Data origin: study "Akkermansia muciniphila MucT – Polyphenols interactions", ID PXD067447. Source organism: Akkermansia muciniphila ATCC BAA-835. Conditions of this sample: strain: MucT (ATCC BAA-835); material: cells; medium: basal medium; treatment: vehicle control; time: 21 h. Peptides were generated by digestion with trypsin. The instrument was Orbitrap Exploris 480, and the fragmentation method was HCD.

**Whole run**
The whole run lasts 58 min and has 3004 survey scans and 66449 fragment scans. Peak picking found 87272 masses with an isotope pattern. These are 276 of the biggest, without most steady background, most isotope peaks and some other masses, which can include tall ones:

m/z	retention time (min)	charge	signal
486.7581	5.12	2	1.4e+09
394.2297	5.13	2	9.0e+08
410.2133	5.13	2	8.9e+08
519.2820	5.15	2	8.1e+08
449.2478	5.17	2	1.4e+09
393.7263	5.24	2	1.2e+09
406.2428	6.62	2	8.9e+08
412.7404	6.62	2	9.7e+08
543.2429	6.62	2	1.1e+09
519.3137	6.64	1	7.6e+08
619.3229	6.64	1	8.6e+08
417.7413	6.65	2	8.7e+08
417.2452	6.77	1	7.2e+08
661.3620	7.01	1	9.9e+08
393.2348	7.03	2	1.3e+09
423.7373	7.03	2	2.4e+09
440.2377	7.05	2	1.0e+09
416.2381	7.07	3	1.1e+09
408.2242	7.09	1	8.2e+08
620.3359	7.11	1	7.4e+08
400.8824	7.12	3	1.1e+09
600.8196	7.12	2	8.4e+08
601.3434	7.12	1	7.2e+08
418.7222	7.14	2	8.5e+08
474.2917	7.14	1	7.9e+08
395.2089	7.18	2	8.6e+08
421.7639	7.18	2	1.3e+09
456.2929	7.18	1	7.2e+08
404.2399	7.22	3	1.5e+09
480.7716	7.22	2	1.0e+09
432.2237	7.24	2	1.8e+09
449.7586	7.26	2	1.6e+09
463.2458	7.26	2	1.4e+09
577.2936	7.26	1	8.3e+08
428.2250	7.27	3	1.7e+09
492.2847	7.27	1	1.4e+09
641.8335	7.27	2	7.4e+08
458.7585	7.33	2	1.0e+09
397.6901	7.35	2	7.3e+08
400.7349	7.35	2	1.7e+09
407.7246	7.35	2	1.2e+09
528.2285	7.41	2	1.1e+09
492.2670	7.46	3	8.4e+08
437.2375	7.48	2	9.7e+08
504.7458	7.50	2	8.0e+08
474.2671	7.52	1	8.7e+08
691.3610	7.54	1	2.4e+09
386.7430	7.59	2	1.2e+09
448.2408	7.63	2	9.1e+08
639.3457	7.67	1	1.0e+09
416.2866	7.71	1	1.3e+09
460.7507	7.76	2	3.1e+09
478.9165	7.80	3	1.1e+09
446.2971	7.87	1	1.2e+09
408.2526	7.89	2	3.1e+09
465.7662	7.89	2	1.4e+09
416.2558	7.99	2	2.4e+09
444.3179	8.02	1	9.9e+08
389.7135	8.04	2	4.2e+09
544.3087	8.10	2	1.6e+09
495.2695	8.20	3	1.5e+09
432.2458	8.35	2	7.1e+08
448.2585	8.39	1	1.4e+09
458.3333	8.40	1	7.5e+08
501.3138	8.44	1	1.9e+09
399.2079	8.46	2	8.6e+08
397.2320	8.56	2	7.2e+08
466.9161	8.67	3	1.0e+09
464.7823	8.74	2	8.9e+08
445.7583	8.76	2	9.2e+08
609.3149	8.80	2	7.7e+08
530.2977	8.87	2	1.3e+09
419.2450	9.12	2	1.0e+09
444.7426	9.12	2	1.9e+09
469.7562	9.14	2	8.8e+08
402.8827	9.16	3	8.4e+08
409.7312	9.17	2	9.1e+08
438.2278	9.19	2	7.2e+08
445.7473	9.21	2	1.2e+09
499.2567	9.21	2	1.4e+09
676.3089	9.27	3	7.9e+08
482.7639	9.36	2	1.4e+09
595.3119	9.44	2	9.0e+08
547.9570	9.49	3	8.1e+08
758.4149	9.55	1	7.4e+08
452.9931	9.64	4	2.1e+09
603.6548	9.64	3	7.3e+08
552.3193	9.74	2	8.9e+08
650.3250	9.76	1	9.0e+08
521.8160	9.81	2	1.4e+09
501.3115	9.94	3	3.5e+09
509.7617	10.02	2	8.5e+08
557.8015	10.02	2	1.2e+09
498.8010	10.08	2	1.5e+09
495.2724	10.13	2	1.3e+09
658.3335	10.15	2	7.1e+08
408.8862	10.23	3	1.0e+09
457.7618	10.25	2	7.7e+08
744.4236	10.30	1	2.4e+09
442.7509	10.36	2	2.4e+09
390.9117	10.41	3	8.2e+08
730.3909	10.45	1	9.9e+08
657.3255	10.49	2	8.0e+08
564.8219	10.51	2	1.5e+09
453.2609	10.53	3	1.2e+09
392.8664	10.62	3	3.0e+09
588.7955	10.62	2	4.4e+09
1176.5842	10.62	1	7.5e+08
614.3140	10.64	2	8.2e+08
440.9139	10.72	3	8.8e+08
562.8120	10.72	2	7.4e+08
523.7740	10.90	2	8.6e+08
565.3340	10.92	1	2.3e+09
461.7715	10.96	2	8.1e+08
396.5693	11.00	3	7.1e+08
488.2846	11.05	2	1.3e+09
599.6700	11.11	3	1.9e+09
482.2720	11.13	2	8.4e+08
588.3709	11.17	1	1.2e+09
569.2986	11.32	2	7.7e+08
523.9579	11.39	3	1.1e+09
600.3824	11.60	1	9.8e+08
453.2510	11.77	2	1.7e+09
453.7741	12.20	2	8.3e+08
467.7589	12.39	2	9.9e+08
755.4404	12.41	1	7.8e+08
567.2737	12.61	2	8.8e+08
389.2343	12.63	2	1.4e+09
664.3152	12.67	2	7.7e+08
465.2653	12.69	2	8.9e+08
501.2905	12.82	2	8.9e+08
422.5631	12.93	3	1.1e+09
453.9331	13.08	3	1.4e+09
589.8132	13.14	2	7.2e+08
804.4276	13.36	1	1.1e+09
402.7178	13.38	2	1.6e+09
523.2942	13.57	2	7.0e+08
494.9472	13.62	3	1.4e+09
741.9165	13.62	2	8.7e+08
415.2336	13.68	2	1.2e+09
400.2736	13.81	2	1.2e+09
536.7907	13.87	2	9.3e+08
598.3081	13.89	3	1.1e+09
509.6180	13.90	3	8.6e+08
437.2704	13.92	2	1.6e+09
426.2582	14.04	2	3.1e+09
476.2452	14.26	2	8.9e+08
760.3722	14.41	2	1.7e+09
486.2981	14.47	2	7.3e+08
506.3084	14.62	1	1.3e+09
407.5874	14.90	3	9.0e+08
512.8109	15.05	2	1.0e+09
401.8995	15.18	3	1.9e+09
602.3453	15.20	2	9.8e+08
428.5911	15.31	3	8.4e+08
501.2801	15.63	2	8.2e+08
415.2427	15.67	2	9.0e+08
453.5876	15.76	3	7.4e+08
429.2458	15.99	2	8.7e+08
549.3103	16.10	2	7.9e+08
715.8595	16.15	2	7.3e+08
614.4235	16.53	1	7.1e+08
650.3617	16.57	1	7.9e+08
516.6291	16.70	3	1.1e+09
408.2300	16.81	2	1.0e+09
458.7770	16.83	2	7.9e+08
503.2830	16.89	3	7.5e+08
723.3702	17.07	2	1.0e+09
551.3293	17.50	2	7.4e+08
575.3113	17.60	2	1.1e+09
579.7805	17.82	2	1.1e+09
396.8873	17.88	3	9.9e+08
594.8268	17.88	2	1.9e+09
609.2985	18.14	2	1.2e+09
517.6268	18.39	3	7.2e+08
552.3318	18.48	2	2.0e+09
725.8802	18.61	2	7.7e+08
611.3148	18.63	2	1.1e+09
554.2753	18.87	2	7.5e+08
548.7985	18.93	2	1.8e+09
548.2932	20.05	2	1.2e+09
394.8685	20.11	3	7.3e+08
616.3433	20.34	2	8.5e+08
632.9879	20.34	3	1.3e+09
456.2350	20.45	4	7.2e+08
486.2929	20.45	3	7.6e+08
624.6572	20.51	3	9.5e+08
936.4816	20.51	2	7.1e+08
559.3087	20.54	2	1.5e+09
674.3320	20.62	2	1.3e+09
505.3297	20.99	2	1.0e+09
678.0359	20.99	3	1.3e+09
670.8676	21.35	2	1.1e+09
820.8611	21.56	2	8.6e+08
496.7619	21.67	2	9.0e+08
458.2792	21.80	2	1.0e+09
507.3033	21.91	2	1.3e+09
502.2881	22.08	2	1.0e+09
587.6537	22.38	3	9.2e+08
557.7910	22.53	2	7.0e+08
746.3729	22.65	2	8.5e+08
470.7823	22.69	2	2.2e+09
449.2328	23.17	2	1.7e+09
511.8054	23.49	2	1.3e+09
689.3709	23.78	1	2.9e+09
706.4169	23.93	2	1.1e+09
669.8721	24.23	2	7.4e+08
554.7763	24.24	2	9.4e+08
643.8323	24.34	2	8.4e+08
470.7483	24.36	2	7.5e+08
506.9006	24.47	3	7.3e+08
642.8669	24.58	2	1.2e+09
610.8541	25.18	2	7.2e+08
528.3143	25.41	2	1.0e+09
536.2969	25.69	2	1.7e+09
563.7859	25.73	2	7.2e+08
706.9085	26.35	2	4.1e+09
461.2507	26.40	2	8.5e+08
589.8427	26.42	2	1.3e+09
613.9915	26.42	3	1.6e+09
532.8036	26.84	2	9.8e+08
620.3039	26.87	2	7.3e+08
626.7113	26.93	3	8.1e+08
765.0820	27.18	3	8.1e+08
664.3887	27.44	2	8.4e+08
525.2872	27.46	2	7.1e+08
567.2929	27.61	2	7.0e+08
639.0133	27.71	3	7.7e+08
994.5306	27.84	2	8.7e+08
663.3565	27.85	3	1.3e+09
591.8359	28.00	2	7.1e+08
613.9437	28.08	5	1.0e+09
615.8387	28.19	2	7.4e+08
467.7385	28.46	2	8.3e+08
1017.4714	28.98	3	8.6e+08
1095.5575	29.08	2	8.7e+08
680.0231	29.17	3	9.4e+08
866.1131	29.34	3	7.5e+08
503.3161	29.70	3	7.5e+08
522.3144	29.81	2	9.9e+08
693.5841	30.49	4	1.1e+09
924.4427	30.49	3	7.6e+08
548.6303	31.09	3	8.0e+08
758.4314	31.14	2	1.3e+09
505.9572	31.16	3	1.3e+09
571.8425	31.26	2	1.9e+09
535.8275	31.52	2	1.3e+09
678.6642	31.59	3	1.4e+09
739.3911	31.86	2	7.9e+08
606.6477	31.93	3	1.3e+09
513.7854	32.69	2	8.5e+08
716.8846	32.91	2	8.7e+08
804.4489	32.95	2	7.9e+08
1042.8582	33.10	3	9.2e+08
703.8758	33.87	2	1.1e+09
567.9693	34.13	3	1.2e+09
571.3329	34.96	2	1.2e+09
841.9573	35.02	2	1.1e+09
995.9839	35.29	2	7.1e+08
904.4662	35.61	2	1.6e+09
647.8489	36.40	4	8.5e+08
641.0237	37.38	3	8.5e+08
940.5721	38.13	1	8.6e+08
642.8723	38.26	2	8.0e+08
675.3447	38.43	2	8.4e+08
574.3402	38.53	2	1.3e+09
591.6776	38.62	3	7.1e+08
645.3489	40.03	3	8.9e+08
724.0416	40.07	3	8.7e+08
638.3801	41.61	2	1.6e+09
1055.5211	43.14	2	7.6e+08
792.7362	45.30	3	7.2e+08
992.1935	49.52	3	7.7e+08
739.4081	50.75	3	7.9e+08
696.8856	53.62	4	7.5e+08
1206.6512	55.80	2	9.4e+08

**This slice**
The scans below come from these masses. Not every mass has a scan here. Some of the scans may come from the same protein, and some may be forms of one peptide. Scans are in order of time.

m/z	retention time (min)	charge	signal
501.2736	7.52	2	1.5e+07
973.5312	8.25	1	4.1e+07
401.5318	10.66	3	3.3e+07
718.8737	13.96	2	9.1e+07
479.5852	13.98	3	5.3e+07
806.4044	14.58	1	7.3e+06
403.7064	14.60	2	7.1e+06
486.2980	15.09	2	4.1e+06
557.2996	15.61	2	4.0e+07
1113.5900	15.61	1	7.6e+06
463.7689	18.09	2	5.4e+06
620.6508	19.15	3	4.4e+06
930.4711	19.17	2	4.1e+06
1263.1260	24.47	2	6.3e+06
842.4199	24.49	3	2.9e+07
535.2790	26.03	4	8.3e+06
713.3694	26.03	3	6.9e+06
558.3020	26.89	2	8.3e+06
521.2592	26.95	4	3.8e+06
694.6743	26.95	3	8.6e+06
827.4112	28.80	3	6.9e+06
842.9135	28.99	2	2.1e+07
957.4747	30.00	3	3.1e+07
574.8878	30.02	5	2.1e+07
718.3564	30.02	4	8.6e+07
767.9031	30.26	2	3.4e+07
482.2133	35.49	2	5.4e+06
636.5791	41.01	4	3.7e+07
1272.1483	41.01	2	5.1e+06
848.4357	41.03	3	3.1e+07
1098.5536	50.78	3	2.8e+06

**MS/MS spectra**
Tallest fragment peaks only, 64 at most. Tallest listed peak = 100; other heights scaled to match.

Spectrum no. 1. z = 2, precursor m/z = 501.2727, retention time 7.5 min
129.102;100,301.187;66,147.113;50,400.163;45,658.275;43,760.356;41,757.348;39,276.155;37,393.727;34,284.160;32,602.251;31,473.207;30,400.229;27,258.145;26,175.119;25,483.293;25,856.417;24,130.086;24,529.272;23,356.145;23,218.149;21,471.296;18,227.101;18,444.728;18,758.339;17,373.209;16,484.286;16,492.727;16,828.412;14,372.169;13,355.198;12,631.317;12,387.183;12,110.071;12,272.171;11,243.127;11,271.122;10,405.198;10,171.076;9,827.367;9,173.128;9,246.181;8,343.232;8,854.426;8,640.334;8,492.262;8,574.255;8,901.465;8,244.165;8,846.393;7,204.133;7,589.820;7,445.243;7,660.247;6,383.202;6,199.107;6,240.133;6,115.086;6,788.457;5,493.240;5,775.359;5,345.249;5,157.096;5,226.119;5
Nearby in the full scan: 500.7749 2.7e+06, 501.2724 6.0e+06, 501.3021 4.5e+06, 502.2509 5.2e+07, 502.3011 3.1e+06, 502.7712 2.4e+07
Annotated peaks:
- y1 +R, 175.119
- y5, 631.317
- y6 +E, 760.356
- y7++ +K, 444.728
- y6-NH3++, 372.169
- b5-NH3++, 284.160
- a3, 343.232
- precursor-H2O++, 492.262
Proposed peptides:
* LKENVENR (very likely, 90%)
Source protein: Anion transporter (Amuc_0859, B2UQF7)

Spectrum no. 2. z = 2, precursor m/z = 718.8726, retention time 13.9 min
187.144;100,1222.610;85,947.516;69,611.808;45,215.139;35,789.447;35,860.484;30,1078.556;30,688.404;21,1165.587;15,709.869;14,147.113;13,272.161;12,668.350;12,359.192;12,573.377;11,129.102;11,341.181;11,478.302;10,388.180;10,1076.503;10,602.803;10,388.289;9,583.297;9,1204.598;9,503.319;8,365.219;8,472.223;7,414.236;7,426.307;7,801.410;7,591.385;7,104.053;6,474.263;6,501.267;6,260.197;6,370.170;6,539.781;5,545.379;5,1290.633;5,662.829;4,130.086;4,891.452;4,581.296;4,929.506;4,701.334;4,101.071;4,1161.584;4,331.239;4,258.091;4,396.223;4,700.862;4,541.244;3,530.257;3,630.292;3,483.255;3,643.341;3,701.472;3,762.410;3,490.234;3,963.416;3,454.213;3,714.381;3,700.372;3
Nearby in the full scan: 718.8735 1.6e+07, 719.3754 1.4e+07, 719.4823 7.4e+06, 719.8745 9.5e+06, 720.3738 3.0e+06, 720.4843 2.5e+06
Annotated peaks:
- y1 +K, 147.113
- y2 +I, 260.197
- y3 +K, 388.289
- y4 +D, 503.319
- y6 +GQ, 688.404
- y7 +T, 789.447
- y8 +A, 860.484
- y9 +S, 947.516
- y9++, 474.263
- y10 +M, 1078.556
- y10++, 539.781
- y11 +S, 1165.587
- y11++, 583.297
- y12 +G, 1222.610
- y12++, 611.808
- y13++ +L, 668.350
- b2 +TL, 215.139
- b3 +G, 272.161
- b4 +S, 359.192
- b5 +M, 490.234
- b13, 1290.633
- y1-H2O, 129.102
- y1-NH3, 130.086
- y9-H2O, 929.506
- y12-H2O, 1204.598
- y12-H2O++, 602.803
- b4-H2O, 341.181
- b5-H2O, 472.223
- b7-H2O, 630.292
- a2, 187.144
- precursor-H2O++, 709.869
- immonium Q, 101.071
- immonium M, 104.053
Proposed peptides:
* TLGSMSATGQDKIK (near certain, 99%)
Source protein: Acetylornithine and succinylornithine aminotransferase (Amuc_0872, B2UQH0)

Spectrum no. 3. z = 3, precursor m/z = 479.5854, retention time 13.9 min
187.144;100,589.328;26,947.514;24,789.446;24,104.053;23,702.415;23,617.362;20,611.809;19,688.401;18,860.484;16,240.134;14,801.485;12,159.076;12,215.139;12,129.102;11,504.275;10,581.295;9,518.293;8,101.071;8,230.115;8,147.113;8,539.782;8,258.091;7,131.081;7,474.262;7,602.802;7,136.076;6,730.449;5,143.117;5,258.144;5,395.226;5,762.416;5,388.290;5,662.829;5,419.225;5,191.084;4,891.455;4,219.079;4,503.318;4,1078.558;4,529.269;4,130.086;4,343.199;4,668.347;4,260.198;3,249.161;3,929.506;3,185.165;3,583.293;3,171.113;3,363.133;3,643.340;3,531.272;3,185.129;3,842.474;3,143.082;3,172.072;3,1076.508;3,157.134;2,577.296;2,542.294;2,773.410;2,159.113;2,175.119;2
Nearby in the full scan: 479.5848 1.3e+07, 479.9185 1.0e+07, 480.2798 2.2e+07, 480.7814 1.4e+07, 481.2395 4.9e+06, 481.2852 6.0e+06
The same neutral mass as scan 2, in a different charge state and at about the same time. Recurring here: scan 2's y8, y9, y9++, y10, y10++, y11++, y12++ and y13++.
Annotated peaks:
- y1 +K, 147.113
- y2 +I, 260.198
- y3 +K, 388.290
- y4 +D, 503.318
- y6 +GQ, 688.401
- y7 +T, 789.446
- y7++, 395.226
- y8 +A, 860.484
- y9 +S, 947.514
- y9++, 474.262
- y10 +M, 1078.558
- y10++, 539.782
- y11++ +S, 583.293
- y12++ +G, 611.809
- y13++ +L, 668.347
- b2 +TL, 215.139
- y1-H2O, 129.102
- y1-NH3, 130.086
- y8-H2O, 842.474
- y9-H2O, 929.506
- y10-NH3++, 531.272
- y12-H2O++, 602.802
- a2, 187.144
- LG-CO internal, 143.117
- LG internal, 171.113
- SM-CO internal, 191.084
- SM internal, 219.079
- ATG internal, 230.115
- GSMS internal, 363.133
- immonium Q, 101.071
- immonium M, 104.053
Proposed peptides:
* TLGSMSATGQDKIK (near certain, 99%)
Source protein: Acetylornithine and succinylornithine aminotransferase (Amuc_0872, B2UQH0)
Apparently also in the isolation window: GTVLAVNASK [z=2] - b2 159.076, b3 258.144, y4 419.225, y5 518.293, y6 589.328, y7 702.415, y8 801.485

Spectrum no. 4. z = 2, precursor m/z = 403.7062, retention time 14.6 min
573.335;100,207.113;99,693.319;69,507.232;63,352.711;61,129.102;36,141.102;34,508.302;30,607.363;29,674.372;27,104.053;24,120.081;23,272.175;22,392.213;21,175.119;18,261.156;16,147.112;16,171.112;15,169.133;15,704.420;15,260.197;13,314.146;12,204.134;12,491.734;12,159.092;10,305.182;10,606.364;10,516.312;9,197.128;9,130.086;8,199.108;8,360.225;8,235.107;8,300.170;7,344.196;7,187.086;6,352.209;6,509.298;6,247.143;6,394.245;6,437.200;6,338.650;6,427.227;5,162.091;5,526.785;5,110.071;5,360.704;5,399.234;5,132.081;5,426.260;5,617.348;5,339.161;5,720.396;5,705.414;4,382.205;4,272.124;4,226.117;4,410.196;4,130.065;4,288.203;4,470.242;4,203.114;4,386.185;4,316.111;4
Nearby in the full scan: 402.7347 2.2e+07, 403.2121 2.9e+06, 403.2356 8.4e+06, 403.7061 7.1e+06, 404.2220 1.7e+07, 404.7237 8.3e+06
Annotated peaks:
- y1 +K, 147.112
- y2 +G, 204.134
- y3 +T, 305.182
- y4 +S, 392.213
- y6 +WD, 693.319
- b2 +LW, 300.170
- y1-H2O, 129.102
- y1-NH3, 130.086
- y6-NH3++, 338.650
- a2, 272.175
- immonium W, 159.092
Proposed peptides:
* LWDSTGK (near certain, 99%)
Source protein: Acetylornithine and succinylornithine aminotransferase (Amuc_0872, B2UQH0)

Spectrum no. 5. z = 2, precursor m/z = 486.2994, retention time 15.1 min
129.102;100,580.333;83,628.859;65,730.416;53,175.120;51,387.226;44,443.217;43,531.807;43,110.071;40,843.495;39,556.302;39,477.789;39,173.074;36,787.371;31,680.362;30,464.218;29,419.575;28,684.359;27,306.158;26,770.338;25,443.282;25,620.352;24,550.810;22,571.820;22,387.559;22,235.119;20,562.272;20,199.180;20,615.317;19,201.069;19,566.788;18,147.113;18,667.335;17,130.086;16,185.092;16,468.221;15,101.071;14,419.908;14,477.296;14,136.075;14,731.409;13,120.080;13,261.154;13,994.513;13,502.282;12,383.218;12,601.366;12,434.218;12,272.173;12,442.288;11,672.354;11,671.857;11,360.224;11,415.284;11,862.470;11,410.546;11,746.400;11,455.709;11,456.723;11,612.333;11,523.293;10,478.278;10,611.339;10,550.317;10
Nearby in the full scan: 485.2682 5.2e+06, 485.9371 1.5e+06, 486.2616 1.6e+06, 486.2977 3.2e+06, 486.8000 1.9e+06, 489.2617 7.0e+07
Annotated peaks:
- y1 +K, 147.113
- y3 +GG, 261.154
- y4 +V, 360.224
- y6 +LQ, 601.366
- y7 +E, 730.416
- y8 +L, 843.495
- y1-H2O, 129.102
- y1-NH3, 130.086
- precursor-H2O++, 477.296
- precursor-NH3++, 477.789
- immonium Q, 101.071
Proposed peptides:
* KLELQVGGK (very likely, 90%)
Source protein: Anion transporter (Amuc_0859, B2UQF7)

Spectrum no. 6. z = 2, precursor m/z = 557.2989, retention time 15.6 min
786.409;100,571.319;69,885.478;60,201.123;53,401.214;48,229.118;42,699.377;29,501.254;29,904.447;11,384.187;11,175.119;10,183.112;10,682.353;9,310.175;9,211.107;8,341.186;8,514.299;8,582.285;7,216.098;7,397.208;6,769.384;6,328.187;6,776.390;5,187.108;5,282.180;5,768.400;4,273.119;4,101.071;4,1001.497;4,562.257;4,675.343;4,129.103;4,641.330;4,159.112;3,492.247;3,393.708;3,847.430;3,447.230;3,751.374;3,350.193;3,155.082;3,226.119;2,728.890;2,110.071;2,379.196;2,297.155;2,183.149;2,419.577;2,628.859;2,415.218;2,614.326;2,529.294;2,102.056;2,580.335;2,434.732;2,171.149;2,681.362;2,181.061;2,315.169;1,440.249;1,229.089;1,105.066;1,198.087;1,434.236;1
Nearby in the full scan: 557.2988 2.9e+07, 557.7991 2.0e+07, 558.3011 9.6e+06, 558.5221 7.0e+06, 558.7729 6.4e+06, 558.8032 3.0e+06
Annotated peaks:
- y1 +R, 175.119
- y3 +PE, 401.214
- y4 +L, 514.299
- y5 +G, 571.319
- y6 +Q, 699.377
- y6++, 350.193
- y7 +S, 786.409
- y7++, 393.708
- y8 +V, 885.478
- b2 +EV, 229.118
- b3 +V, 328.187
- b4 +S, 415.218
- y3-NH3, 384.187
- y6-H2O, 681.362
- y6-NH3, 682.353
- y6-H2O++, 341.186
- y7-H2O, 768.400
- y7-NH3, 769.384
- y8-H2O++, 434.236
- y8-NH3++, 434.732
- b2-H2O, 211.107
- b3-H2O, 310.175
- b4-H2O, 397.208
- b6-H2O, 582.285
- a1, 102.056
- a2, 201.123
- VS-CO internal, 159.112
- VS internal, 187.108
- SQ-H2O internal, 198.087
- SQ internal, 216.098
- SQG internal, 273.119
- VSQ-H2O internal, 297.155
- VSQ internal, 315.169
- immonium Q, 101.071
Proposed peptides:
* EVVSQGLPER (near certain, 99%)
Source protein: Acetylornithine and succinylornithine aminotransferase (Amuc_0872, B2UQH0)

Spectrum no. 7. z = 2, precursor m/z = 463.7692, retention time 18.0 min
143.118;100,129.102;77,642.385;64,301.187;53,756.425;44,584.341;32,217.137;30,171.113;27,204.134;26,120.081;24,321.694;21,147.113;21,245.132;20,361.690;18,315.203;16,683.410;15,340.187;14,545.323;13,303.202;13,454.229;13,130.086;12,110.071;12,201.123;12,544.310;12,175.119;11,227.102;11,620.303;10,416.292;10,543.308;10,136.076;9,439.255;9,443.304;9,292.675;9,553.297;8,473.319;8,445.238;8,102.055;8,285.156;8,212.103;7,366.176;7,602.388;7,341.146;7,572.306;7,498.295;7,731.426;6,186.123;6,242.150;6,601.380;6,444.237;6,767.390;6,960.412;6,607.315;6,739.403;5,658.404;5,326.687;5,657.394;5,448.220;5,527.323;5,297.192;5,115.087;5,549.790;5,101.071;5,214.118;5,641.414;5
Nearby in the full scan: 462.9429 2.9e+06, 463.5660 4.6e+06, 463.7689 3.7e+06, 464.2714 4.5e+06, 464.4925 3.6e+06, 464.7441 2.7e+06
Annotated peaks:
- y1 +K, 147.113
- y2 +G, 204.134
- y3 +V, 303.202
- y5 +EI, 545.323
- y6 +P, 642.385
- y6++, 321.694
- y7 +N, 756.425
- b2 +GI, 171.113
- b3 +N, 285.156
- y1-H2O, 129.102
- y1-NH3, 130.086
- y2-H2O, 186.123
- y5-H2O, 527.323
- y7-NH3, 739.403
- a2, 143.118
- PEI internal, 340.187
- NPE internal, 341.146
- PEIV internal, 439.255
- INPE internal, 454.229
- immonium E, 102.055
Proposed peptides:
* GINPEIVGK (near certain, 99%)
Source protein: Anion transporter (Amuc_0859, B2UQF7)
Apparently also in the isolation window: RACIVLEQGLKR [z=3] - y1 175.119, b4 444.237, y4 473.319, b5 543.308, y5 601.380

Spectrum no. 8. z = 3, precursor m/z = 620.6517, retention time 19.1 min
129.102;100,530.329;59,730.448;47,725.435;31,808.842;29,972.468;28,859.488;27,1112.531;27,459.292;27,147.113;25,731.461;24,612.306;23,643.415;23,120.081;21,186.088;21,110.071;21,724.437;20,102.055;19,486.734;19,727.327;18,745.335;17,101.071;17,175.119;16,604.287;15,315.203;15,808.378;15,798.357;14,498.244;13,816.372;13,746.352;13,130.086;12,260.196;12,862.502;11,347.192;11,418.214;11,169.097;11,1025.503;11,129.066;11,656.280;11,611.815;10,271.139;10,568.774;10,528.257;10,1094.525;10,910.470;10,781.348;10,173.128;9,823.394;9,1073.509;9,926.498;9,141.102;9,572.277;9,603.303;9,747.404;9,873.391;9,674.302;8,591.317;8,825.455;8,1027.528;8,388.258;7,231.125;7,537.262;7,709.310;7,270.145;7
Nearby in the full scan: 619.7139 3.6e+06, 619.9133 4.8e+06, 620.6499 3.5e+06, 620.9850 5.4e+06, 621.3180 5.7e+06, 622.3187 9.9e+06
Annotated peaks:
- y1 +K, 147.113
- y2 +L, 260.196
- y3 +Q, 388.258
- y4 +A, 459.292
- y5 +A, 530.329
- y6 +I, 643.415
- y7 +S, 730.448
- y8 +E, 859.488
- b6, 674.302
- b7 +A, 745.335
- b8 +A, 816.372
- b9 +G, 873.391
- y1-H2O, 129.102
- y1-NH3, 130.086
- b7-H2O, 727.327
- b8-H2O, 798.357
- a1, 102.055
- AAQ internal, 271.139
- immonium Q, 101.071
Proposed peptides:
* EGKTEEAAGQESIAAQLK (near certain, 99%)
Source protein: Anion transporter (Amuc_0859, B2UQF7)
Apparently also in the isolation window: KSDYGVMLAEK [z=2] - y3 347.192, y5 591.317, y7 747.404, b7 781.348, y8 910.470, y9 1025.503, b10 1094.525, y10 1112.531

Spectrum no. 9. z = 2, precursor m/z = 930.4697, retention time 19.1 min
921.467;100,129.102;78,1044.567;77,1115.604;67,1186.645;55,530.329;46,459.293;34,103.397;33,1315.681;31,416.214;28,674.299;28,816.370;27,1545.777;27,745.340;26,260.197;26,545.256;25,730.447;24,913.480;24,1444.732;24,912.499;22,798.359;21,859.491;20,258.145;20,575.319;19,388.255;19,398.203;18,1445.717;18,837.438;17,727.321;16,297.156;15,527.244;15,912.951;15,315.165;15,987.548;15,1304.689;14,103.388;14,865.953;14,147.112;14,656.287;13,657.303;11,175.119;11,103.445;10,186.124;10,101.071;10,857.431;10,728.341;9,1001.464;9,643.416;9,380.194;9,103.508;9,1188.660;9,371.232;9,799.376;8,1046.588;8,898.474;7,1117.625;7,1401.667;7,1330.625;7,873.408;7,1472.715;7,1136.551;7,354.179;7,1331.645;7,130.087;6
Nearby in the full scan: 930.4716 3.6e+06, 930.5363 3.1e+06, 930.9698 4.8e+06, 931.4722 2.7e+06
Same neutral mass as scan 8, in a different charge state and at about the same time. The peaks in common include scan 8's y1, y2, y3, y4, y5, y6, y7 and y8.
Annotated peaks:
- y1 +K, 147.112
- y2 +L, 260.197
- y3 +Q, 388.255
- y4 +A, 459.293
- y5 +A, 530.329
- y6 +I, 643.416
- y7 +S, 730.447
- y8 +E, 859.491
- y9 +Q, 987.548
- y10 +G, 1044.567
- y11 +A, 1115.604
- y12 +A, 1186.645
- y13 +E, 1315.681
- y14 +E, 1444.732
- y15 +T, 1545.777
- y16++ +K, 837.438
- y17++ +G, 865.953
- b3 +EGK, 315.165
- b4 +T, 416.214
- b5 +E, 545.256
- b6 +E, 674.299
- b7 +A, 745.340
- b8 +A, 816.370
- b9 +G, 873.408
- b10 +Q, 1001.464
- b13 +ESI, 1330.625
- b14 +A, 1401.667
- b17++ +AQL, 857.431
- y1-H2O, 129.102
- y1-NH3, 130.087
- y3-NH3, 371.232
- b3-H2O, 297.156
- b4-H2O, 398.203
- b5-H2O, 527.244
- b6-H2O, 656.287
- b7-H2O, 727.321
- b8-H2O, 798.359
- b13-NH3++, 657.303
- b15-NH3++, 728.341
- precursor-H2O++, 921.467
- GK internal, 186.124
- immonium Q, 101.071
Proposed peptides:
* EGKTEEAAGQESIAAQLK (near certain, 99%)
Source protein: Anion transporter (Amuc_0859, B2UQF7)

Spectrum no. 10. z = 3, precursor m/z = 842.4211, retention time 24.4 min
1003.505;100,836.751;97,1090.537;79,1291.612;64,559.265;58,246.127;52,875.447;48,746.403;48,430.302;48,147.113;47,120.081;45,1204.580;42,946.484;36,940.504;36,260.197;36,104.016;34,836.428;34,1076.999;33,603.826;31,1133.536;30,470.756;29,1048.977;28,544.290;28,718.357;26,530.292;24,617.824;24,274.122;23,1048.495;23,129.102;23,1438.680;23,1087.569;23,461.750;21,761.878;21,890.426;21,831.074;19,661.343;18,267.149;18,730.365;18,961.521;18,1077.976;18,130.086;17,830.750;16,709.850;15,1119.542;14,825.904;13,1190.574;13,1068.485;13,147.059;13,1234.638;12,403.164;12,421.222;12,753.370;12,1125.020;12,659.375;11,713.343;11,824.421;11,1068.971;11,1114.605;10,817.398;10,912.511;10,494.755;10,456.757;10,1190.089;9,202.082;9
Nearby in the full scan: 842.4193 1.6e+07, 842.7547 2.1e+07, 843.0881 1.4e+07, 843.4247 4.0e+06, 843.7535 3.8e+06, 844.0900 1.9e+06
Annotated peaks:
- y1 +K, 147.113
- y2 +I, 260.197
- y4 +GL, 430.302
- y6 +ND, 659.375
- y7 +S, 746.403
- y8 +E, 875.447
- y9 +A, 946.484
- y10 +G, 1003.505
- y11 +S, 1090.537
- y12 +N, 1204.580
- y13 +S, 1291.612
- y14 +F, 1438.680
- b2 +C[Propionamide]V, 274.122
- b3 +E, 403.164
- b4 +R, 559.265
- b6 +PG, 713.343
- b7++ +K, 421.222
- b8 +V, 940.504
- b8++, 470.756
- b9 +F, 1087.569
- b9++, 544.290
- b10 +F, 1234.638
- b10++, 617.824
- b11++ +S, 661.343
- b12++ +N, 718.357
- b13++ +S, 761.878
- b15++ +GA, 825.904
- b16++ +E, 890.426
- b21++, 1133.536
- y1-H2O, 129.102
- y1-NH3, 130.086
- b8-H2O++, 461.750
- b12-NH3++, 709.850
- b13-NH3++, 753.370
- b15-NH3++, 817.398
- b20-NH3++, 1068.485
- b21-NH3++, 1125.020
- a1, 147.059
- a2, 246.127
- a8, 912.511
- precursor-NH3+++, 836.751
- SN internal, 202.082
- immonium F, 120.081
Proposed peptides:
* C[Propionamide]VERPGKVFFSNSGAESNDGLIK (likely, 70%)
Source protein: Acetylornithine and succinylornithine aminotransferase (Amuc_0872, B2UQH0), if the peptide is right

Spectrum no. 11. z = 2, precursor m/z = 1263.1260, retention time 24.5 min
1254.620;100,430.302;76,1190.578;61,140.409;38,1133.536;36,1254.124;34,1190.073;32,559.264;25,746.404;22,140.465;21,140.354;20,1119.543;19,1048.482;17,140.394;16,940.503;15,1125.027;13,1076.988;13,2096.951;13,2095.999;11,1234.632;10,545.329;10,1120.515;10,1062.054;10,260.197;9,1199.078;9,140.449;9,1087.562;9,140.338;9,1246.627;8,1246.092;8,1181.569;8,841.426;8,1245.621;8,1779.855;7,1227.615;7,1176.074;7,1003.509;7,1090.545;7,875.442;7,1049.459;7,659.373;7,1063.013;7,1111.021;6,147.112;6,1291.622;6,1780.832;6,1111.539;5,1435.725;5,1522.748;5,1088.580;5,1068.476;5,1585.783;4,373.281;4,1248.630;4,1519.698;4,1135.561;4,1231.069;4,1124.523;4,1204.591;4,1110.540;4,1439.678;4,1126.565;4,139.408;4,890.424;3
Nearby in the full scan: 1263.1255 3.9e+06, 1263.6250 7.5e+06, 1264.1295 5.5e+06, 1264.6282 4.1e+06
Annotated peaks:
- y1 +K, 147.112
- y2 +I, 260.197
- y3 +L, 373.281
- y4 +G, 430.302
- y5 +D, 545.329
- y6 +N, 659.373
- y7 +S, 746.404
- y8 +E, 875.442
- y10 +GA, 1003.509
- y11 +S, 1090.545
- y12 +N, 1204.591
- y13 +S, 1291.622
- y20++, 1062.054
- y21++ +E, 1126.565
- b4, 559.264
- b7 +PGK, 841.426
- b8 +V, 940.503
- b9 +F, 1087.562
- b10 +F, 1234.632
- b12 +SN, 1435.725
- b13 +S, 1522.748
- b16 +GAE, 1779.855
- b16++, 890.424
- b19++ +SND, 1048.482
- b20++ +G, 1076.988
- b21++ +L, 1133.536
- b22++ +I, 1190.073
- b20-NH3++, 1068.476
- b21-H2O++, 1124.523
- b21-NH3++, 1125.027
- b22-NH3++, 1181.569
- precursor-H2O++, 1254.124
- precursor-NH3++, 1254.620
- b22++ isotope, 1190.578
Proposed peptides:
* C[Propionamide]VERPGKVFFSNSGAESNDGLIK (likely, 70%)
Source protein: Acetylornithine and succinylornithine aminotransferase (Amuc_0872, B2UQH0), if the peptide is right

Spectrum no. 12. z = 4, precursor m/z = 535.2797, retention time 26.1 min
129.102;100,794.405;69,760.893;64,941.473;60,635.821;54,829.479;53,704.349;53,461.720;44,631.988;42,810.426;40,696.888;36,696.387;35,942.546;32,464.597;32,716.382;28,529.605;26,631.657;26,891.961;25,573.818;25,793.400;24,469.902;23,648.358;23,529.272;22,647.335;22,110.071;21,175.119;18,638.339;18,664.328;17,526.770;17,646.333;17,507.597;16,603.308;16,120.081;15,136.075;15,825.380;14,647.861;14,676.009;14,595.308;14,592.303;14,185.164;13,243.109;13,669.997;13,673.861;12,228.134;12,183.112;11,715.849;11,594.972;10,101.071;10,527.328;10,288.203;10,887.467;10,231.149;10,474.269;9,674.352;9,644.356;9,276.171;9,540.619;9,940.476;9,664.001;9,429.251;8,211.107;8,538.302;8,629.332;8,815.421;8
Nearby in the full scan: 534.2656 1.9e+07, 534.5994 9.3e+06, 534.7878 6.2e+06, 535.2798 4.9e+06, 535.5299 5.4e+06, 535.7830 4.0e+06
Annotated peaks:
- y1 +R, 175.119
- y6, 644.356
- y10++, 592.303
- y11++ +S, 635.821
- y12++ +H, 704.349
- y12+++, 469.902
- y13++ +L, 760.893
- y13+++, 507.597
- y14++ +V, 810.426
- y14+++, 540.619
- y15++ +Y, 891.961
- y15+++, 594.972
- b2 +LN, 228.134
- b2-NH3, 211.107
- immonium Q, 101.071
- immonium H, 110.071
- immonium Y, 136.075
- y15+++ isotope, 595.308
Proposed peptides:
* LNQYVLHSYGRYPMAAVR (near certain, 99%)
Source protein: Acetylornithine and succinylornithine aminotransferase (Amuc_0872, B2UQH0)

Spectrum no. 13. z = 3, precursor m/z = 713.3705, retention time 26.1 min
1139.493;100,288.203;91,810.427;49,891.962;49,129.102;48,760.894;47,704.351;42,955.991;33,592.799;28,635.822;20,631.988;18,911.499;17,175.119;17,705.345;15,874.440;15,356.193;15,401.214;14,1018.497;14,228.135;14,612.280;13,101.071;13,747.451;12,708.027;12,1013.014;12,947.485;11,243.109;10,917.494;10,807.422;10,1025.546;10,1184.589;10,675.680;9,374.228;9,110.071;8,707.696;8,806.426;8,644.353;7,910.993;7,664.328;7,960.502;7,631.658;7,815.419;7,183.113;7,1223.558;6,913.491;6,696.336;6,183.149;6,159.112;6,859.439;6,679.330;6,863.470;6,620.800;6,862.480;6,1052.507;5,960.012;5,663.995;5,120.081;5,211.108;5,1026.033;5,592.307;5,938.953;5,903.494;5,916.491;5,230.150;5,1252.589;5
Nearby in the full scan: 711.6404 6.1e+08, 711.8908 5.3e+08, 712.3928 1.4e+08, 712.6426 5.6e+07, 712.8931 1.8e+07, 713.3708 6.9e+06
The same neutral mass as scan 12, in a different charge state and at about the same time. The peaks in common include scan 12's y1, y6, y10++, y11++, y12++, y13++, y14++ and y15++.
Annotated peaks:
- y1 +R, 175.119
- y6, 644.353
- y7 +Y, 807.422
- y10++ +YGR, 592.307
- y11++ +S, 635.822
- y12++ +H, 704.351
- y13++ +L, 760.894
- y14++ +V, 810.427
- y15++ +Y, 891.962
- y16++ +Q, 955.991
- y17++ +N, 1013.014
- y17+++, 675.680
- b2 +LN, 228.135
- b3 +Q, 356.193
- b2-NH3, 211.108
- precursor-NH3+++, 707.696
- immonium Q, 101.071
- immonium H, 110.071
- precursor-NH3+++ isotope, 708.027
Proposed peptides:
* LNQYVLHSYGRYPMAAVR (near certain, 99%)
Source protein: Acetylornithine and succinylornithine aminotransferase (Amuc_0872, B2UQH0)

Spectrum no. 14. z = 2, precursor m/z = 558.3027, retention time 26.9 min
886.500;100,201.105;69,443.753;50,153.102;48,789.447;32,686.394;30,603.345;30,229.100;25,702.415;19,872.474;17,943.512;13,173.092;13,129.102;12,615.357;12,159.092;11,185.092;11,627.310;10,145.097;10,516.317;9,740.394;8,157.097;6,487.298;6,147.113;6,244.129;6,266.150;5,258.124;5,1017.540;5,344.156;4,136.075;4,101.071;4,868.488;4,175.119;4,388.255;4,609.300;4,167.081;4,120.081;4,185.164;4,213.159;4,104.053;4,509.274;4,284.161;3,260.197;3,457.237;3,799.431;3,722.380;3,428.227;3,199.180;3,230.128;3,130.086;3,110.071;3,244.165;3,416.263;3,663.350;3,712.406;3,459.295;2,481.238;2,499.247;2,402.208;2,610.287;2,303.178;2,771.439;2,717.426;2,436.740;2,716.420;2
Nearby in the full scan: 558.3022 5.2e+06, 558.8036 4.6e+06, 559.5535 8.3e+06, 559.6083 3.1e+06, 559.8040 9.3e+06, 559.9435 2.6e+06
Annotated peaks:
- y1 +R, 175.119
- y2 +Q, 303.178
- y3 +L, 416.263
- y4 +A, 487.298
- y5 +Q, 615.357
- y6 +A, 686.394
- y7 +W, 872.474
- y7++, 436.740
- y8 +A, 943.512
- b2 +TA, 173.092
- b3 +A, 244.129
- y7-NH3++, 428.227
- a2, 145.097
- immonium Q, 101.071
- immonium W, 159.092
Proposed peptides:
* TAAWAQALQR (near certain, 99%)
Source protein: Molybdopterin oxidoreductase, iron-sulfur binding subunit (Amuc_1214, B2URF4)

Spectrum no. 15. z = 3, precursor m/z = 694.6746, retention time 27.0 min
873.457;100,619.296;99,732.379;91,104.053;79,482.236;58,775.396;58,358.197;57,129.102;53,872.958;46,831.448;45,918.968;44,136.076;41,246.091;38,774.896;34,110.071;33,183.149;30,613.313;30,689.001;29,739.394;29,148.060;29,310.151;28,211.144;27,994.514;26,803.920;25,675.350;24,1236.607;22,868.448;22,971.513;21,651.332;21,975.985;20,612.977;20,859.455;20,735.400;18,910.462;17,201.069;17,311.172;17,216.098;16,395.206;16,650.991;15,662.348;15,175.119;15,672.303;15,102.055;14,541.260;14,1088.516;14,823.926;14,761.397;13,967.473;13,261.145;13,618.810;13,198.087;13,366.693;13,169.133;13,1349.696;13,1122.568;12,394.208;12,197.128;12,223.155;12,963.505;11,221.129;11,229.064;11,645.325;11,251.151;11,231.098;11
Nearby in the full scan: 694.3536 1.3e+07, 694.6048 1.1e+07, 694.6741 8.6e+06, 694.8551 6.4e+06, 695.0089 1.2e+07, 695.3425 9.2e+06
Annotated peaks:
- y1 +R, 175.119
- y3 +YG, 395.206
- y4 +S, 482.236
- y5 +H, 619.296
- y5++, 310.151
- y6 +L, 732.379
- y6++, 366.693
- y7 +V, 831.448
- y8 +Y, 994.514
- y9 +Q, 1122.568
- y10 +N, 1236.607
- y10++, 618.810
- y11 +L, 1349.696
- y11++, 675.350
- y12++ +K, 739.394
- y13++ +E, 803.920
- y14++ +E, 868.448
- y15++ +T, 918.968
- y15+++, 612.977
- y16++ +N, 975.985
- y16+++, 650.991
- b2 +MN, 246.091
- y16-NH3++, 967.473
- b2-NH3, 229.064
- precursor-NH3+++, 689.001
- NT-H2O internal, 198.087
- NT internal, 216.098
- LH-CO internal, 223.155
- TE internal, 231.098
- LH internal, 251.151
- immonium E, 102.055
- immonium M, 104.053
- immonium H, 110.071
- immonium Y, 136.076
- y15+++ isotope, 613.313
Proposed peptides:
* MNTEEKLNQYVLHSYGR (near certain, 99%)
Source protein: Acetylornithine and succinylornithine aminotransferase (Amuc_0872, B2UQH0)

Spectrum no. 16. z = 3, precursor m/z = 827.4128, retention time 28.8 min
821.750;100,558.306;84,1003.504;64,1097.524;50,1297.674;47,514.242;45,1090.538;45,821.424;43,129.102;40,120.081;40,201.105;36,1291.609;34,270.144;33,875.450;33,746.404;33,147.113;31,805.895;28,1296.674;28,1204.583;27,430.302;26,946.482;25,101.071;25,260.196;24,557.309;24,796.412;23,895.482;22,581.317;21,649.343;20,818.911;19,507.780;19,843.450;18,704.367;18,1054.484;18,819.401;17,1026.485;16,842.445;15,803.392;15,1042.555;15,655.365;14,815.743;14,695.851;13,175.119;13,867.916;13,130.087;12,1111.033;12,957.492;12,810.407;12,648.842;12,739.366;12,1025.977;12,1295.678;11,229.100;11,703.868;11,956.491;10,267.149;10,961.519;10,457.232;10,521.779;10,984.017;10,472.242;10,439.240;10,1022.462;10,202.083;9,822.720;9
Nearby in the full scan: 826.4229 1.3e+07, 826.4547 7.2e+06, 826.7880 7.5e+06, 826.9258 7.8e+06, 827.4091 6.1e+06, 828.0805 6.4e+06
Annotated peaks:
- y1 +K, 147.113
- y2 +I, 260.196
- y4 +GL, 430.302
- y7 +SND, 746.404
- y8 +E, 875.450
- y9 +A, 946.482
- y10 +G, 1003.504
- y11 +S, 1090.538
- y12 +N, 1204.583
- b12++, 695.851
- b13++ +S, 739.366
- b15++ +GA, 803.392
- b16++ +E, 867.916
- b19++ +SND, 1025.977
- b20++ +G, 1054.484
- y1-H2O, 129.102
- y1-NH3, 130.087
- immonium F, 120.081
- b19++ isotope, 1026.485
Proposed peptides:
* CVERPGK[Acetyl]VFFANSGAESNDGLIK (likely, 80%)
* [Acetyl]-CVERPGKVFFANSGAESNDGLIK (long shot, 10%)
These differ only in where the modification sits.
Source protein: a variant or close relative of Acetylornithine and succinylornithine aminotransferase (Amuc_0872, B2UQH0)

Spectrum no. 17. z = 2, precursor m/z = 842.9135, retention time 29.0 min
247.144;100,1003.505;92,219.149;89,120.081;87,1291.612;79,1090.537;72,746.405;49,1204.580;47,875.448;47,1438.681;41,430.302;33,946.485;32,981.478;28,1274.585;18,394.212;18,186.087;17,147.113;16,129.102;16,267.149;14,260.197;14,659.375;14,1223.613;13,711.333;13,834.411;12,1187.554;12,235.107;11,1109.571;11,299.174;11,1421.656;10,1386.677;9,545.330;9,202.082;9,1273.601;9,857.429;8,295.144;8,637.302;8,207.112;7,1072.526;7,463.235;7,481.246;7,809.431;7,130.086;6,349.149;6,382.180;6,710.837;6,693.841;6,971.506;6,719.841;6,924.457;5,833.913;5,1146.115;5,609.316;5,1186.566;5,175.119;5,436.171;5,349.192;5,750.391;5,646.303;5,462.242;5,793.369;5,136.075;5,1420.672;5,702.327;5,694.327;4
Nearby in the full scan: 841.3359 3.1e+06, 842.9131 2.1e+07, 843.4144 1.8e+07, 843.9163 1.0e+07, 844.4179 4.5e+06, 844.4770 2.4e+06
Annotated peaks:
- y1 +K, 147.113
- y2 +I, 260.197
- y4 +GL, 430.302
- y5 +D, 545.330
- y6 +N, 659.375
- y7 +S, 746.405
- y8 +E, 875.448
- y9 +A, 946.485
- y10 +G, 1003.505
- y11 +S, 1090.537
- y12 +N, 1204.580
- y13 +S, 1291.612
- y13++, 646.303
- y14 +F, 1438.681
- y14++, 719.841
- b2 +VF, 247.144
- b3 +F, 394.212
- b4 +S, 481.246
- y1-H2O, 129.102
- y1-NH3, 130.086
- y8-H2O, 857.429
- y11-H2O, 1072.526
- y12-H2O, 1186.566
- y12-NH3, 1187.554
- y13-H2O, 1273.601
- y13-NH3, 1274.585
- y13-H2O++, 637.302
- y14-H2O, 1420.672
- y14-NH3, 1421.656
- y14-H2O++, 710.837
- y14-NH3++, 711.333
- b4-H2O, 463.235
- a2, 219.149
- precursor-H2O++, 833.913
- SN internal, 202.082
- FS-CO internal, 207.112
- FS internal, 235.107
- FF-CO internal, 267.149
- FF internal, 295.144
- FSN internal, 349.149
- immonium F, 120.081
Proposed peptides:
* VFFSNSGAESNDGLIK (near certain, 99%)
Source protein: Acetylornithine and succinylornithine aminotransferase (Amuc_0872, B2UQH0)
Apparently also in the isolation window: ANIYNKGDTVFTWR [z=2] - y1 175.119, b2 186.087, b3 299.174, y3 462.242, y4 609.316, y6 809.431, y7 924.457, y8 981.478, y9 1109.571, b11 1223.613, y11 1386.677

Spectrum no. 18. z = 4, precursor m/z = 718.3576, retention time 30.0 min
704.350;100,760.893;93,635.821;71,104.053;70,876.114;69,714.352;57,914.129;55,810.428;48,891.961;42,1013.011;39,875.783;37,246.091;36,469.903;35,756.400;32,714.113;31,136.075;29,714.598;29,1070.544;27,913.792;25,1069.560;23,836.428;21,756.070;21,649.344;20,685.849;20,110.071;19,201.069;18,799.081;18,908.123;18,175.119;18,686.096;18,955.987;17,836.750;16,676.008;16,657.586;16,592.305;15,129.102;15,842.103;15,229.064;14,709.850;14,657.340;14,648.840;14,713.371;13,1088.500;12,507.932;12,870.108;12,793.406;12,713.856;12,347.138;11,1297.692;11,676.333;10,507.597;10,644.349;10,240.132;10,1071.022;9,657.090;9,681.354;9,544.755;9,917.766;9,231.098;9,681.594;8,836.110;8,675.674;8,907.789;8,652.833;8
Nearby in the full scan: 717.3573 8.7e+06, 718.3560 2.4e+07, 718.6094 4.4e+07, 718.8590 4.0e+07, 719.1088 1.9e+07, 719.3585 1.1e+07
Relative to scan 12, the neutral mass is about 732.31 Da heavier. Recurring here: scan 12's y10++, y11++, y12++, y12+++, y13++, y13+++, y14++ and y15++.
Annotated peaks:
- y1 +R, 175.119
- y6, 644.349
- y10++, 592.305
- y11++ +S, 635.821
- y12++ +H, 704.350
- y12+++, 469.903
- y13++ +L, 760.893
- y13+++, 507.597
- y14++ +V, 810.428
- y15++ +Y, 891.961
- y16++ +Q, 955.987
- y17++ +N, 1013.011
- y17+++, 675.674
- y18++ +L, 1069.560
- y18+++, 713.371
- y19+++ +K, 756.070
- y20+++ +E, 799.081
- y21+++ +E, 842.103
- y22+++ +T, 875.783
- y22++++, 657.090
- y23+++ +N, 913.792
- b2 +MN, 246.091
- b3 +T, 347.138
- b9, 1088.500
- b9++, 544.755
- b2-NH3, 229.064
- precursor-H2O++++, 713.856
- TE internal, 231.098
- immonium M, 104.053
- immonium H, 110.071
- immonium Y, 136.075
- y13+++ isotope, 507.932
- y22++++ isotope, 657.340
- y22++++ 2nd isotope, 657.586
- y17+++ isotope, 676.008
- precursor-H2O++++ isotope, 714.113
- y19+++ isotope, 756.400
- y22+++ isotope, 876.114
- y23+++ isotope, 914.129
Proposed peptides:
* MNTEEKLNQYVLHSYGRYPMAAVR (near certain, 99%)
Source protein: Acetylornithine and succinylornithine aminotransferase (Amuc_0872, B2UQH0)

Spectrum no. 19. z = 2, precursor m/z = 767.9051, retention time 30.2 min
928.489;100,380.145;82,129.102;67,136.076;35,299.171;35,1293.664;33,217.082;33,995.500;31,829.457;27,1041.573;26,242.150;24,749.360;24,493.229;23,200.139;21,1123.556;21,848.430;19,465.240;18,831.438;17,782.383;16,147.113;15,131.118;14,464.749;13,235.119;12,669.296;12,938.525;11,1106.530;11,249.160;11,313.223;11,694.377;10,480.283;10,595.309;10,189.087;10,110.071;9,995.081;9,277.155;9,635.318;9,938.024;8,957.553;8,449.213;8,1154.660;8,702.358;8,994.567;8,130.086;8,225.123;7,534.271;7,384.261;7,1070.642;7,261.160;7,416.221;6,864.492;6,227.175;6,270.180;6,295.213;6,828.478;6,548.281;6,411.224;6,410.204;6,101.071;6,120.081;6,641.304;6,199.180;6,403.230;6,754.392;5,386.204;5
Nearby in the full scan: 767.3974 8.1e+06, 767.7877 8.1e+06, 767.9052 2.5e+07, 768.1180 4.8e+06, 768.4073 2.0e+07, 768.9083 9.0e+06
Annotated peaks:
- y1 +K, 147.113
- y3 +QQ, 403.230
- y4 +M, 534.271
- y5 +T, 635.318
- y6 +N, 749.360
- y7 +V, 848.430
- y8 +F, 995.500
- y9 +Q, 1123.556
- y11 +GL, 1293.664
- b2 +IQ, 242.150
- b3 +G, 299.171
- y1-H2O, 129.102
- y1-NH3, 130.086
- y3-NH3, 386.204
- y9-NH3, 1106.530
- y12-H2O++, 702.358
- b2-NH3, 225.123
- immonium Q, 101.071
- immonium F, 120.081
Proposed peptides:
* IQGLQFVNTMQQK (near certain, 99%)
Source protein: Anion transporter (Amuc_0859, B2UQF7)
Apparently also in the isolation window: AKILFLESNTLLKPAIHTYK [z=3] - b2 200.139, b3 313.223, y3 411.224, y4 548.281, y7 829.457, y8 957.553, y9 1070.642

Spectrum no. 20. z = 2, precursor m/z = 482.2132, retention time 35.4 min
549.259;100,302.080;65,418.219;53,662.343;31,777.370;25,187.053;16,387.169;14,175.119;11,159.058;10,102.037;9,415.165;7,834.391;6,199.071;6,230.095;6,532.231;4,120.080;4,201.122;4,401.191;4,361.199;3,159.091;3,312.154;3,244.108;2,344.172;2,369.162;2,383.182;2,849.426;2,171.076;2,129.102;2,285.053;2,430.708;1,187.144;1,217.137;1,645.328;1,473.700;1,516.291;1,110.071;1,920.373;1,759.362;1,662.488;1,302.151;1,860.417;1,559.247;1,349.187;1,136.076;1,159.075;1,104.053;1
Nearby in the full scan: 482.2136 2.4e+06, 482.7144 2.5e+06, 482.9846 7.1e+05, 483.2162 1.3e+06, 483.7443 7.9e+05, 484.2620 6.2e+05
Annotated peaks:
- y1 +R, 175.119
- y2 +W, 361.199
- y3 +G, 418.219
- y4 +M, 549.259
- y5 +I, 662.343
- y6 +D, 777.370
- y7 +G, 834.391
- b2 +[Delta:H(2)C(2)]-CG, 187.053
- b3 +D, 302.080
- b4 +I, 415.165
- y2-NH3, 344.172
- y3-NH3, 401.191
- y4-NH3, 532.231
- y6-H2O, 759.362
- a1, 102.037
- a2, 159.058
- a4, 387.169
- precursor-NH3++, 473.700
- GW internal, 244.108
- IMG internal, 302.151
- immonium M, 104.053
- immonium W, 159.091
Proposed peptides:
* [Delta:H(2)C(2)]-CGDIMGWR (very likely, 90%)
Source protein: Acetylornithine and succinylornithine aminotransferase (Amuc_0872, B2UQH0)

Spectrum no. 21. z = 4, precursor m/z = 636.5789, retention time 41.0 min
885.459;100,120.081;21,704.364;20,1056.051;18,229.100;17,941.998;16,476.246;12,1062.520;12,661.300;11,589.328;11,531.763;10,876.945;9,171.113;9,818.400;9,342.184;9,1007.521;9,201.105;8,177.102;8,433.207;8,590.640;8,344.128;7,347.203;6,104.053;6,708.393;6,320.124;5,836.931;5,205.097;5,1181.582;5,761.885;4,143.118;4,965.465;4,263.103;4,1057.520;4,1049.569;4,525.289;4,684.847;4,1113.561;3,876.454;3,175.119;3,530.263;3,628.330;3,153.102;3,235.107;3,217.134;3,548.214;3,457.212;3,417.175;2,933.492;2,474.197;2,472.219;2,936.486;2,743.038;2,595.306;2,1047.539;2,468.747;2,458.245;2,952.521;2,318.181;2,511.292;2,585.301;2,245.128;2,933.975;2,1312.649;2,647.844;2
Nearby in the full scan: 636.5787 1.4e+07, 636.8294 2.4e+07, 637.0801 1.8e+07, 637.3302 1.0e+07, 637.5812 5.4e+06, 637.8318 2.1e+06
Annotated peaks:
- y1 +R, 175.119
- y3 +TA, 347.203
- y4 +E, 476.246
- y5 +L, 589.328
- y7 +ND, 818.400
- y8 +F, 965.465
- y9 +P, 1062.520
- y9++, 531.763
- y14++, 836.931
- y15++ +P, 885.459
- y15+++, 590.640
- y16++ +L, 941.998
- y16+++, 628.330
- y17++ +M, 1007.521
- y18++ +P, 1056.051
- y19++ +D, 1113.561
- b2 +IG, 171.113
- b3 +F, 318.181
- b4 +D, 433.207
- b5 +P, 530.263
- b6 +M, 661.300
- b12++, 684.847
- y15-H2O++, 876.454
- y15-NH3++, 876.945
- y16-NH3++, 933.492
- y18-NH3++, 1047.539
- b2-H2O, 153.102
- b10-H2O, 1057.520
- a2, 143.118
- GF-CO internal, 177.102
- PM-CO internal, 201.105
- GF internal, 205.097
- PF-CO internal, 217.134
- PM internal, 229.100
- FD-CO internal, 235.107
- PF internal, 245.128
- FD internal, 263.103
- GFD internal, 320.124
- PML internal, 342.184
- DPM internal, 344.128
- GFDP internal, 417.175
- DPML internal, 457.212
- PFND internal, 474.197
- PGFRH internal, 595.306
- PGFRHL internal, 708.393
- immonium M, 104.053
- immonium F, 120.081
Proposed peptides:
* IGFDPMLPGFRHLPFNDLETAR (near certain, 99%)
Source protein: Acetylornithine and succinylornithine aminotransferase (Amuc_0872, B2UQH0)

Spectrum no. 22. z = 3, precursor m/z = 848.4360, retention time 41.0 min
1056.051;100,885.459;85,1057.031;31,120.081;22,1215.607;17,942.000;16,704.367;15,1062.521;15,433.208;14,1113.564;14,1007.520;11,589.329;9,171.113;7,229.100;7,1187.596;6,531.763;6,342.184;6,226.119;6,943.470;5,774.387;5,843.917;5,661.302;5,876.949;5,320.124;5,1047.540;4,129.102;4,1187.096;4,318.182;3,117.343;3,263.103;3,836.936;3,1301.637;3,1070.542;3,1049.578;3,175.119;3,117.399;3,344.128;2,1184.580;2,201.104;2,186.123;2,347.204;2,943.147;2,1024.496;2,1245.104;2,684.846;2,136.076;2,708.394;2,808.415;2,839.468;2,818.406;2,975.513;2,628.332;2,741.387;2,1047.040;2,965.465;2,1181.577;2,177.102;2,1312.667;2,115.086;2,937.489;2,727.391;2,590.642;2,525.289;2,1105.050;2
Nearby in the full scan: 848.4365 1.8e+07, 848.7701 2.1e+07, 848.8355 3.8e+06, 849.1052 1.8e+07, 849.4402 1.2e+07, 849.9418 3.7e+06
Same neutral mass as scan 21, in a different charge state and at about the same time. Shared peaks include that scan's y9, y9++, y14++, y15++, y16++, y17++, y18++ and y19++.
Annotated peaks:
- y1 +R, 175.119
- y3 +TA, 347.204
- y5 +LE, 589.329
- y7 +ND, 818.406
- y8 +F, 965.465
- y9 +P, 1062.521
- y9++, 531.763
- y11 +HL, 1312.667
- y13++ +FR, 808.415
- y14++ +G, 836.936
- y15++ +P, 885.459
- y16++ +L, 942.000
- y17++ +M, 1007.520
- y18++ +P, 1056.051
- y19++ +D, 1113.564
- y20++ +F, 1187.096
- y21++ +G, 1215.607
- b2 +IG, 171.113
- b3 +F, 318.182
- b4 +D, 433.208
- b6 +PM, 661.302
- b7 +L, 774.387
- b12++, 684.846
- b13++ +L, 741.387
- y15-NH3++, 876.949
- y18-H2O++, 1047.040
- y18-NH3++, 1047.540
- y19-NH3++, 1105.050
- PM-CO internal, 201.104
- PM internal, 229.100
- FD internal, 263.103
- GFD internal, 320.124
- PML internal, 342.184
- DPM internal, 344.128
- PGFRHL internal, 708.394
- immonium F, 120.081
- y20++ isotope, 1187.596
Proposed peptides:
* IGFDPMLPGFRHLPFNDLETAR (near certain, 99%)
Source protein: Acetylornithine and succinylornithine aminotransferase (Amuc_0872, B2UQH0)

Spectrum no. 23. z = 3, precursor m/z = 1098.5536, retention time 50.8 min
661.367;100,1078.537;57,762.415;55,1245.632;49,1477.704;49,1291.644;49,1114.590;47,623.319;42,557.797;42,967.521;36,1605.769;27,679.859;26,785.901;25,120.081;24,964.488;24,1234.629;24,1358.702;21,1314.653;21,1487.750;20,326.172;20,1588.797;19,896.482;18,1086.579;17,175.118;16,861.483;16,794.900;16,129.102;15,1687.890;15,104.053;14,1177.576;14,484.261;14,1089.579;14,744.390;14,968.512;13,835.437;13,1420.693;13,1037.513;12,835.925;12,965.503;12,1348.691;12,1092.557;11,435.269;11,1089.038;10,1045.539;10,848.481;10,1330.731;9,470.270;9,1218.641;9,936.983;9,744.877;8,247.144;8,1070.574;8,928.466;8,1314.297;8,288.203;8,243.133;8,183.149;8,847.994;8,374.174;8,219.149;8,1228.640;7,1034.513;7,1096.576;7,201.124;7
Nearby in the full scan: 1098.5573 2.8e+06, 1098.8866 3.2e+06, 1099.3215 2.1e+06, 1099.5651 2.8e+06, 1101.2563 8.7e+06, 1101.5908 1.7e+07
Annotated peaks:
- y1 +R, 175.118
- y2 +L, 288.203
- y3 +F, 435.269
- y5 +PE, 661.367
- y6 +T, 762.415
- y7 +V, 861.483
- y8 +C, 964.488
- y9 +N, 1078.537
- y11 +GV, 1234.629
- y12 +G, 1291.644
- y13 +E, 1420.693
- y14 +G, 1477.704
- y15 +Q, 1605.769
- b4, 470.270
- b8, 896.482
- b9 +A, 967.521
- b9++, 484.261
- b10 +F, 1114.590
- b10++, 557.797
- b11 +M, 1245.632
- b11++, 623.319
- b12 +L, 1358.702
- b12++, 679.859
- b13 +E, 1487.750
- b13++, 744.390
- b14 +T, 1588.797
- b14++, 794.900
- b15 +V, 1687.890
- b17++ +QG, 936.983
- b10-H2O, 1096.576
- b14-H2O++, 785.901
- b15-H2O++, 835.437
- b15-NH3++, 835.925
- b17-NH3++, 928.466
- precursor-NH3+++, 1092.557
- TV internal, 201.124
- LE internal, 243.133
- MLE internal, 374.174
- immonium M, 104.053
- immonium F, 120.081
Proposed peptides:
* EAIRPETVAFMLETVQGEGGVNCVTPEFLR isolated at M+1 (near certain, 99%)
Source protein: Acetylornithine and succinylornithine aminotransferase (Amuc_0872, B2UQH0)

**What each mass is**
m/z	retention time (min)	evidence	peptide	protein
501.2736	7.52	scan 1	LKENVENR	Anion transporter (B2UQF7)
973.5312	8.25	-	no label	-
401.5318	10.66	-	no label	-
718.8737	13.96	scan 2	TLGSMSATGQDKIK	Acetylornithine and succinylornithine aminotransferase (B2UQH0)
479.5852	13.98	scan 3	TLGSMSATGQDKIK	Acetylornithine and succinylornithine aminotransferase (B2UQH0)
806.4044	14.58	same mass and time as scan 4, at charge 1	LWDSTGK	Acetylornithine and succinylornithine aminotransferase (B2UQH0)
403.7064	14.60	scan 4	LWDSTGK	Acetylornithine and succinylornithine aminotransferase (B2UQH0)
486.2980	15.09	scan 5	KLELQVGGK	Anion transporter (B2UQF7)
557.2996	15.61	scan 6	EVVSQGLPER	Acetylornithine and succinylornithine aminotransferase (B2UQH0)
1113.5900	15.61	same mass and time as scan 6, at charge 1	EVVSQGLPER	Acetylornithine and succinylornithine aminotransferase (B2UQH0)
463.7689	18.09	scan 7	GINPEIVGK	Anion transporter (B2UQF7)
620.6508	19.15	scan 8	EGKTEEAAGQESIAAQLK	Anion transporter (B2UQF7)
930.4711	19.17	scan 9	EGKTEEAAGQESIAAQLK	Anion transporter (B2UQF7)
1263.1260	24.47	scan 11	C[Propionamide]VERPGKVFFSNSGAESNDGLIK (uncertain)	Acetylornithine and succinylornithine aminotransferase (B2UQH0), if the peptide is right
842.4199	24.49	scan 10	C[Propionamide]VERPGKVFFSNSGAESNDGLIK (uncertain)	Acetylornithine and succinylornithine aminotransferase (B2UQH0), if the peptide is right
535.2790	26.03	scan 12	LNQYVLHSYGRYPMAAVR	Acetylornithine and succinylornithine aminotransferase (B2UQH0)
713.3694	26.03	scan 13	LNQYVLHSYGRYPMAAVR	Acetylornithine and succinylornithine aminotransferase (B2UQH0)
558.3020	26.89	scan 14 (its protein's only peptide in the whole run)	TAAWAQALQR	Molybdopterin oxidoreductase, iron-sulfur binding subunit (B2URF4) (rests on one peptide)
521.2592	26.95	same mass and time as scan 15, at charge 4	MNTEEKLNQYVLHSYGR	Acetylornithine and succinylornithine aminotransferase (B2UQH0)
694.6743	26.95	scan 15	MNTEEKLNQYVLHSYGR	Acetylornithine and succinylornithine aminotransferase (B2UQH0)
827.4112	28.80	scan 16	CVERPGK[Acetyl]VFFANSGAESNDGLIK (site uncertain)	a variant or close relative of Acetylornithine and succinylornithine aminotransferase (B2UQH0)
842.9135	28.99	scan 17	VFFSNSGAESNDGLIK	Acetylornithine and succinylornithine aminotransferase (B2UQH0)
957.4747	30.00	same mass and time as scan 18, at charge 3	MNTEEKLNQYVLHSYGRYPMAAVR	Acetylornithine and succinylornithine aminotransferase (B2UQH0)
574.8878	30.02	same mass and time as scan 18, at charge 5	MNTEEKLNQYVLHSYGRYPMAAVR	Acetylornithine and succinylornithine aminotransferase (B2UQH0)
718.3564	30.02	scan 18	MNTEEKLNQYVLHSYGRYPMAAVR	Acetylornithine and succinylornithine aminotransferase (B2UQH0)
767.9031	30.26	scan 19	IQGLQFVNTMQQK	Anion transporter (B2UQF7)
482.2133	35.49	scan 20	[Delta:H(2)C(2)]-CGDIMGWR	Acetylornithine and succinylornithine aminotransferase (B2UQH0)
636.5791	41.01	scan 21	IGFDPMLPGFRHLPFNDLETAR	Acetylornithine and succinylornithine aminotransferase (B2UQH0)
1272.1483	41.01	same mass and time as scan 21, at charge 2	IGFDPMLPGFRHLPFNDLETAR	Acetylornithine and succinylornithine aminotransferase (B2UQH0)
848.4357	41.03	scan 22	IGFDPMLPGFRHLPFNDLETAR	Acetylornithine and succinylornithine aminotransferase (B2UQH0)
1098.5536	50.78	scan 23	EAIRPETVAFMLETVQGEGGVNCVTPEFLR isolated at M+1	Acetylornithine and succinylornithine aminotransferase (B2UQH0)

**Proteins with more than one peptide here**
- Scans 1, 5, 7, 8, 9 and 19: 5 peptides of Anion transporter (Amuc_0859, B2UQF7). These scans cover residues 102-118, 155-172, 187-199 and 362-370 of its 579 residues.
- Scans 2, 3, 4, 6, 12, 13, 15, 16, 17, 18, 20, 21, 22 and 23: 11 peptides of Acetylornithine and succinylornithine aminotransferase (Amuc_0872, B2UQH0) or of its close relatives. Scans 10 and 11 may belong here too.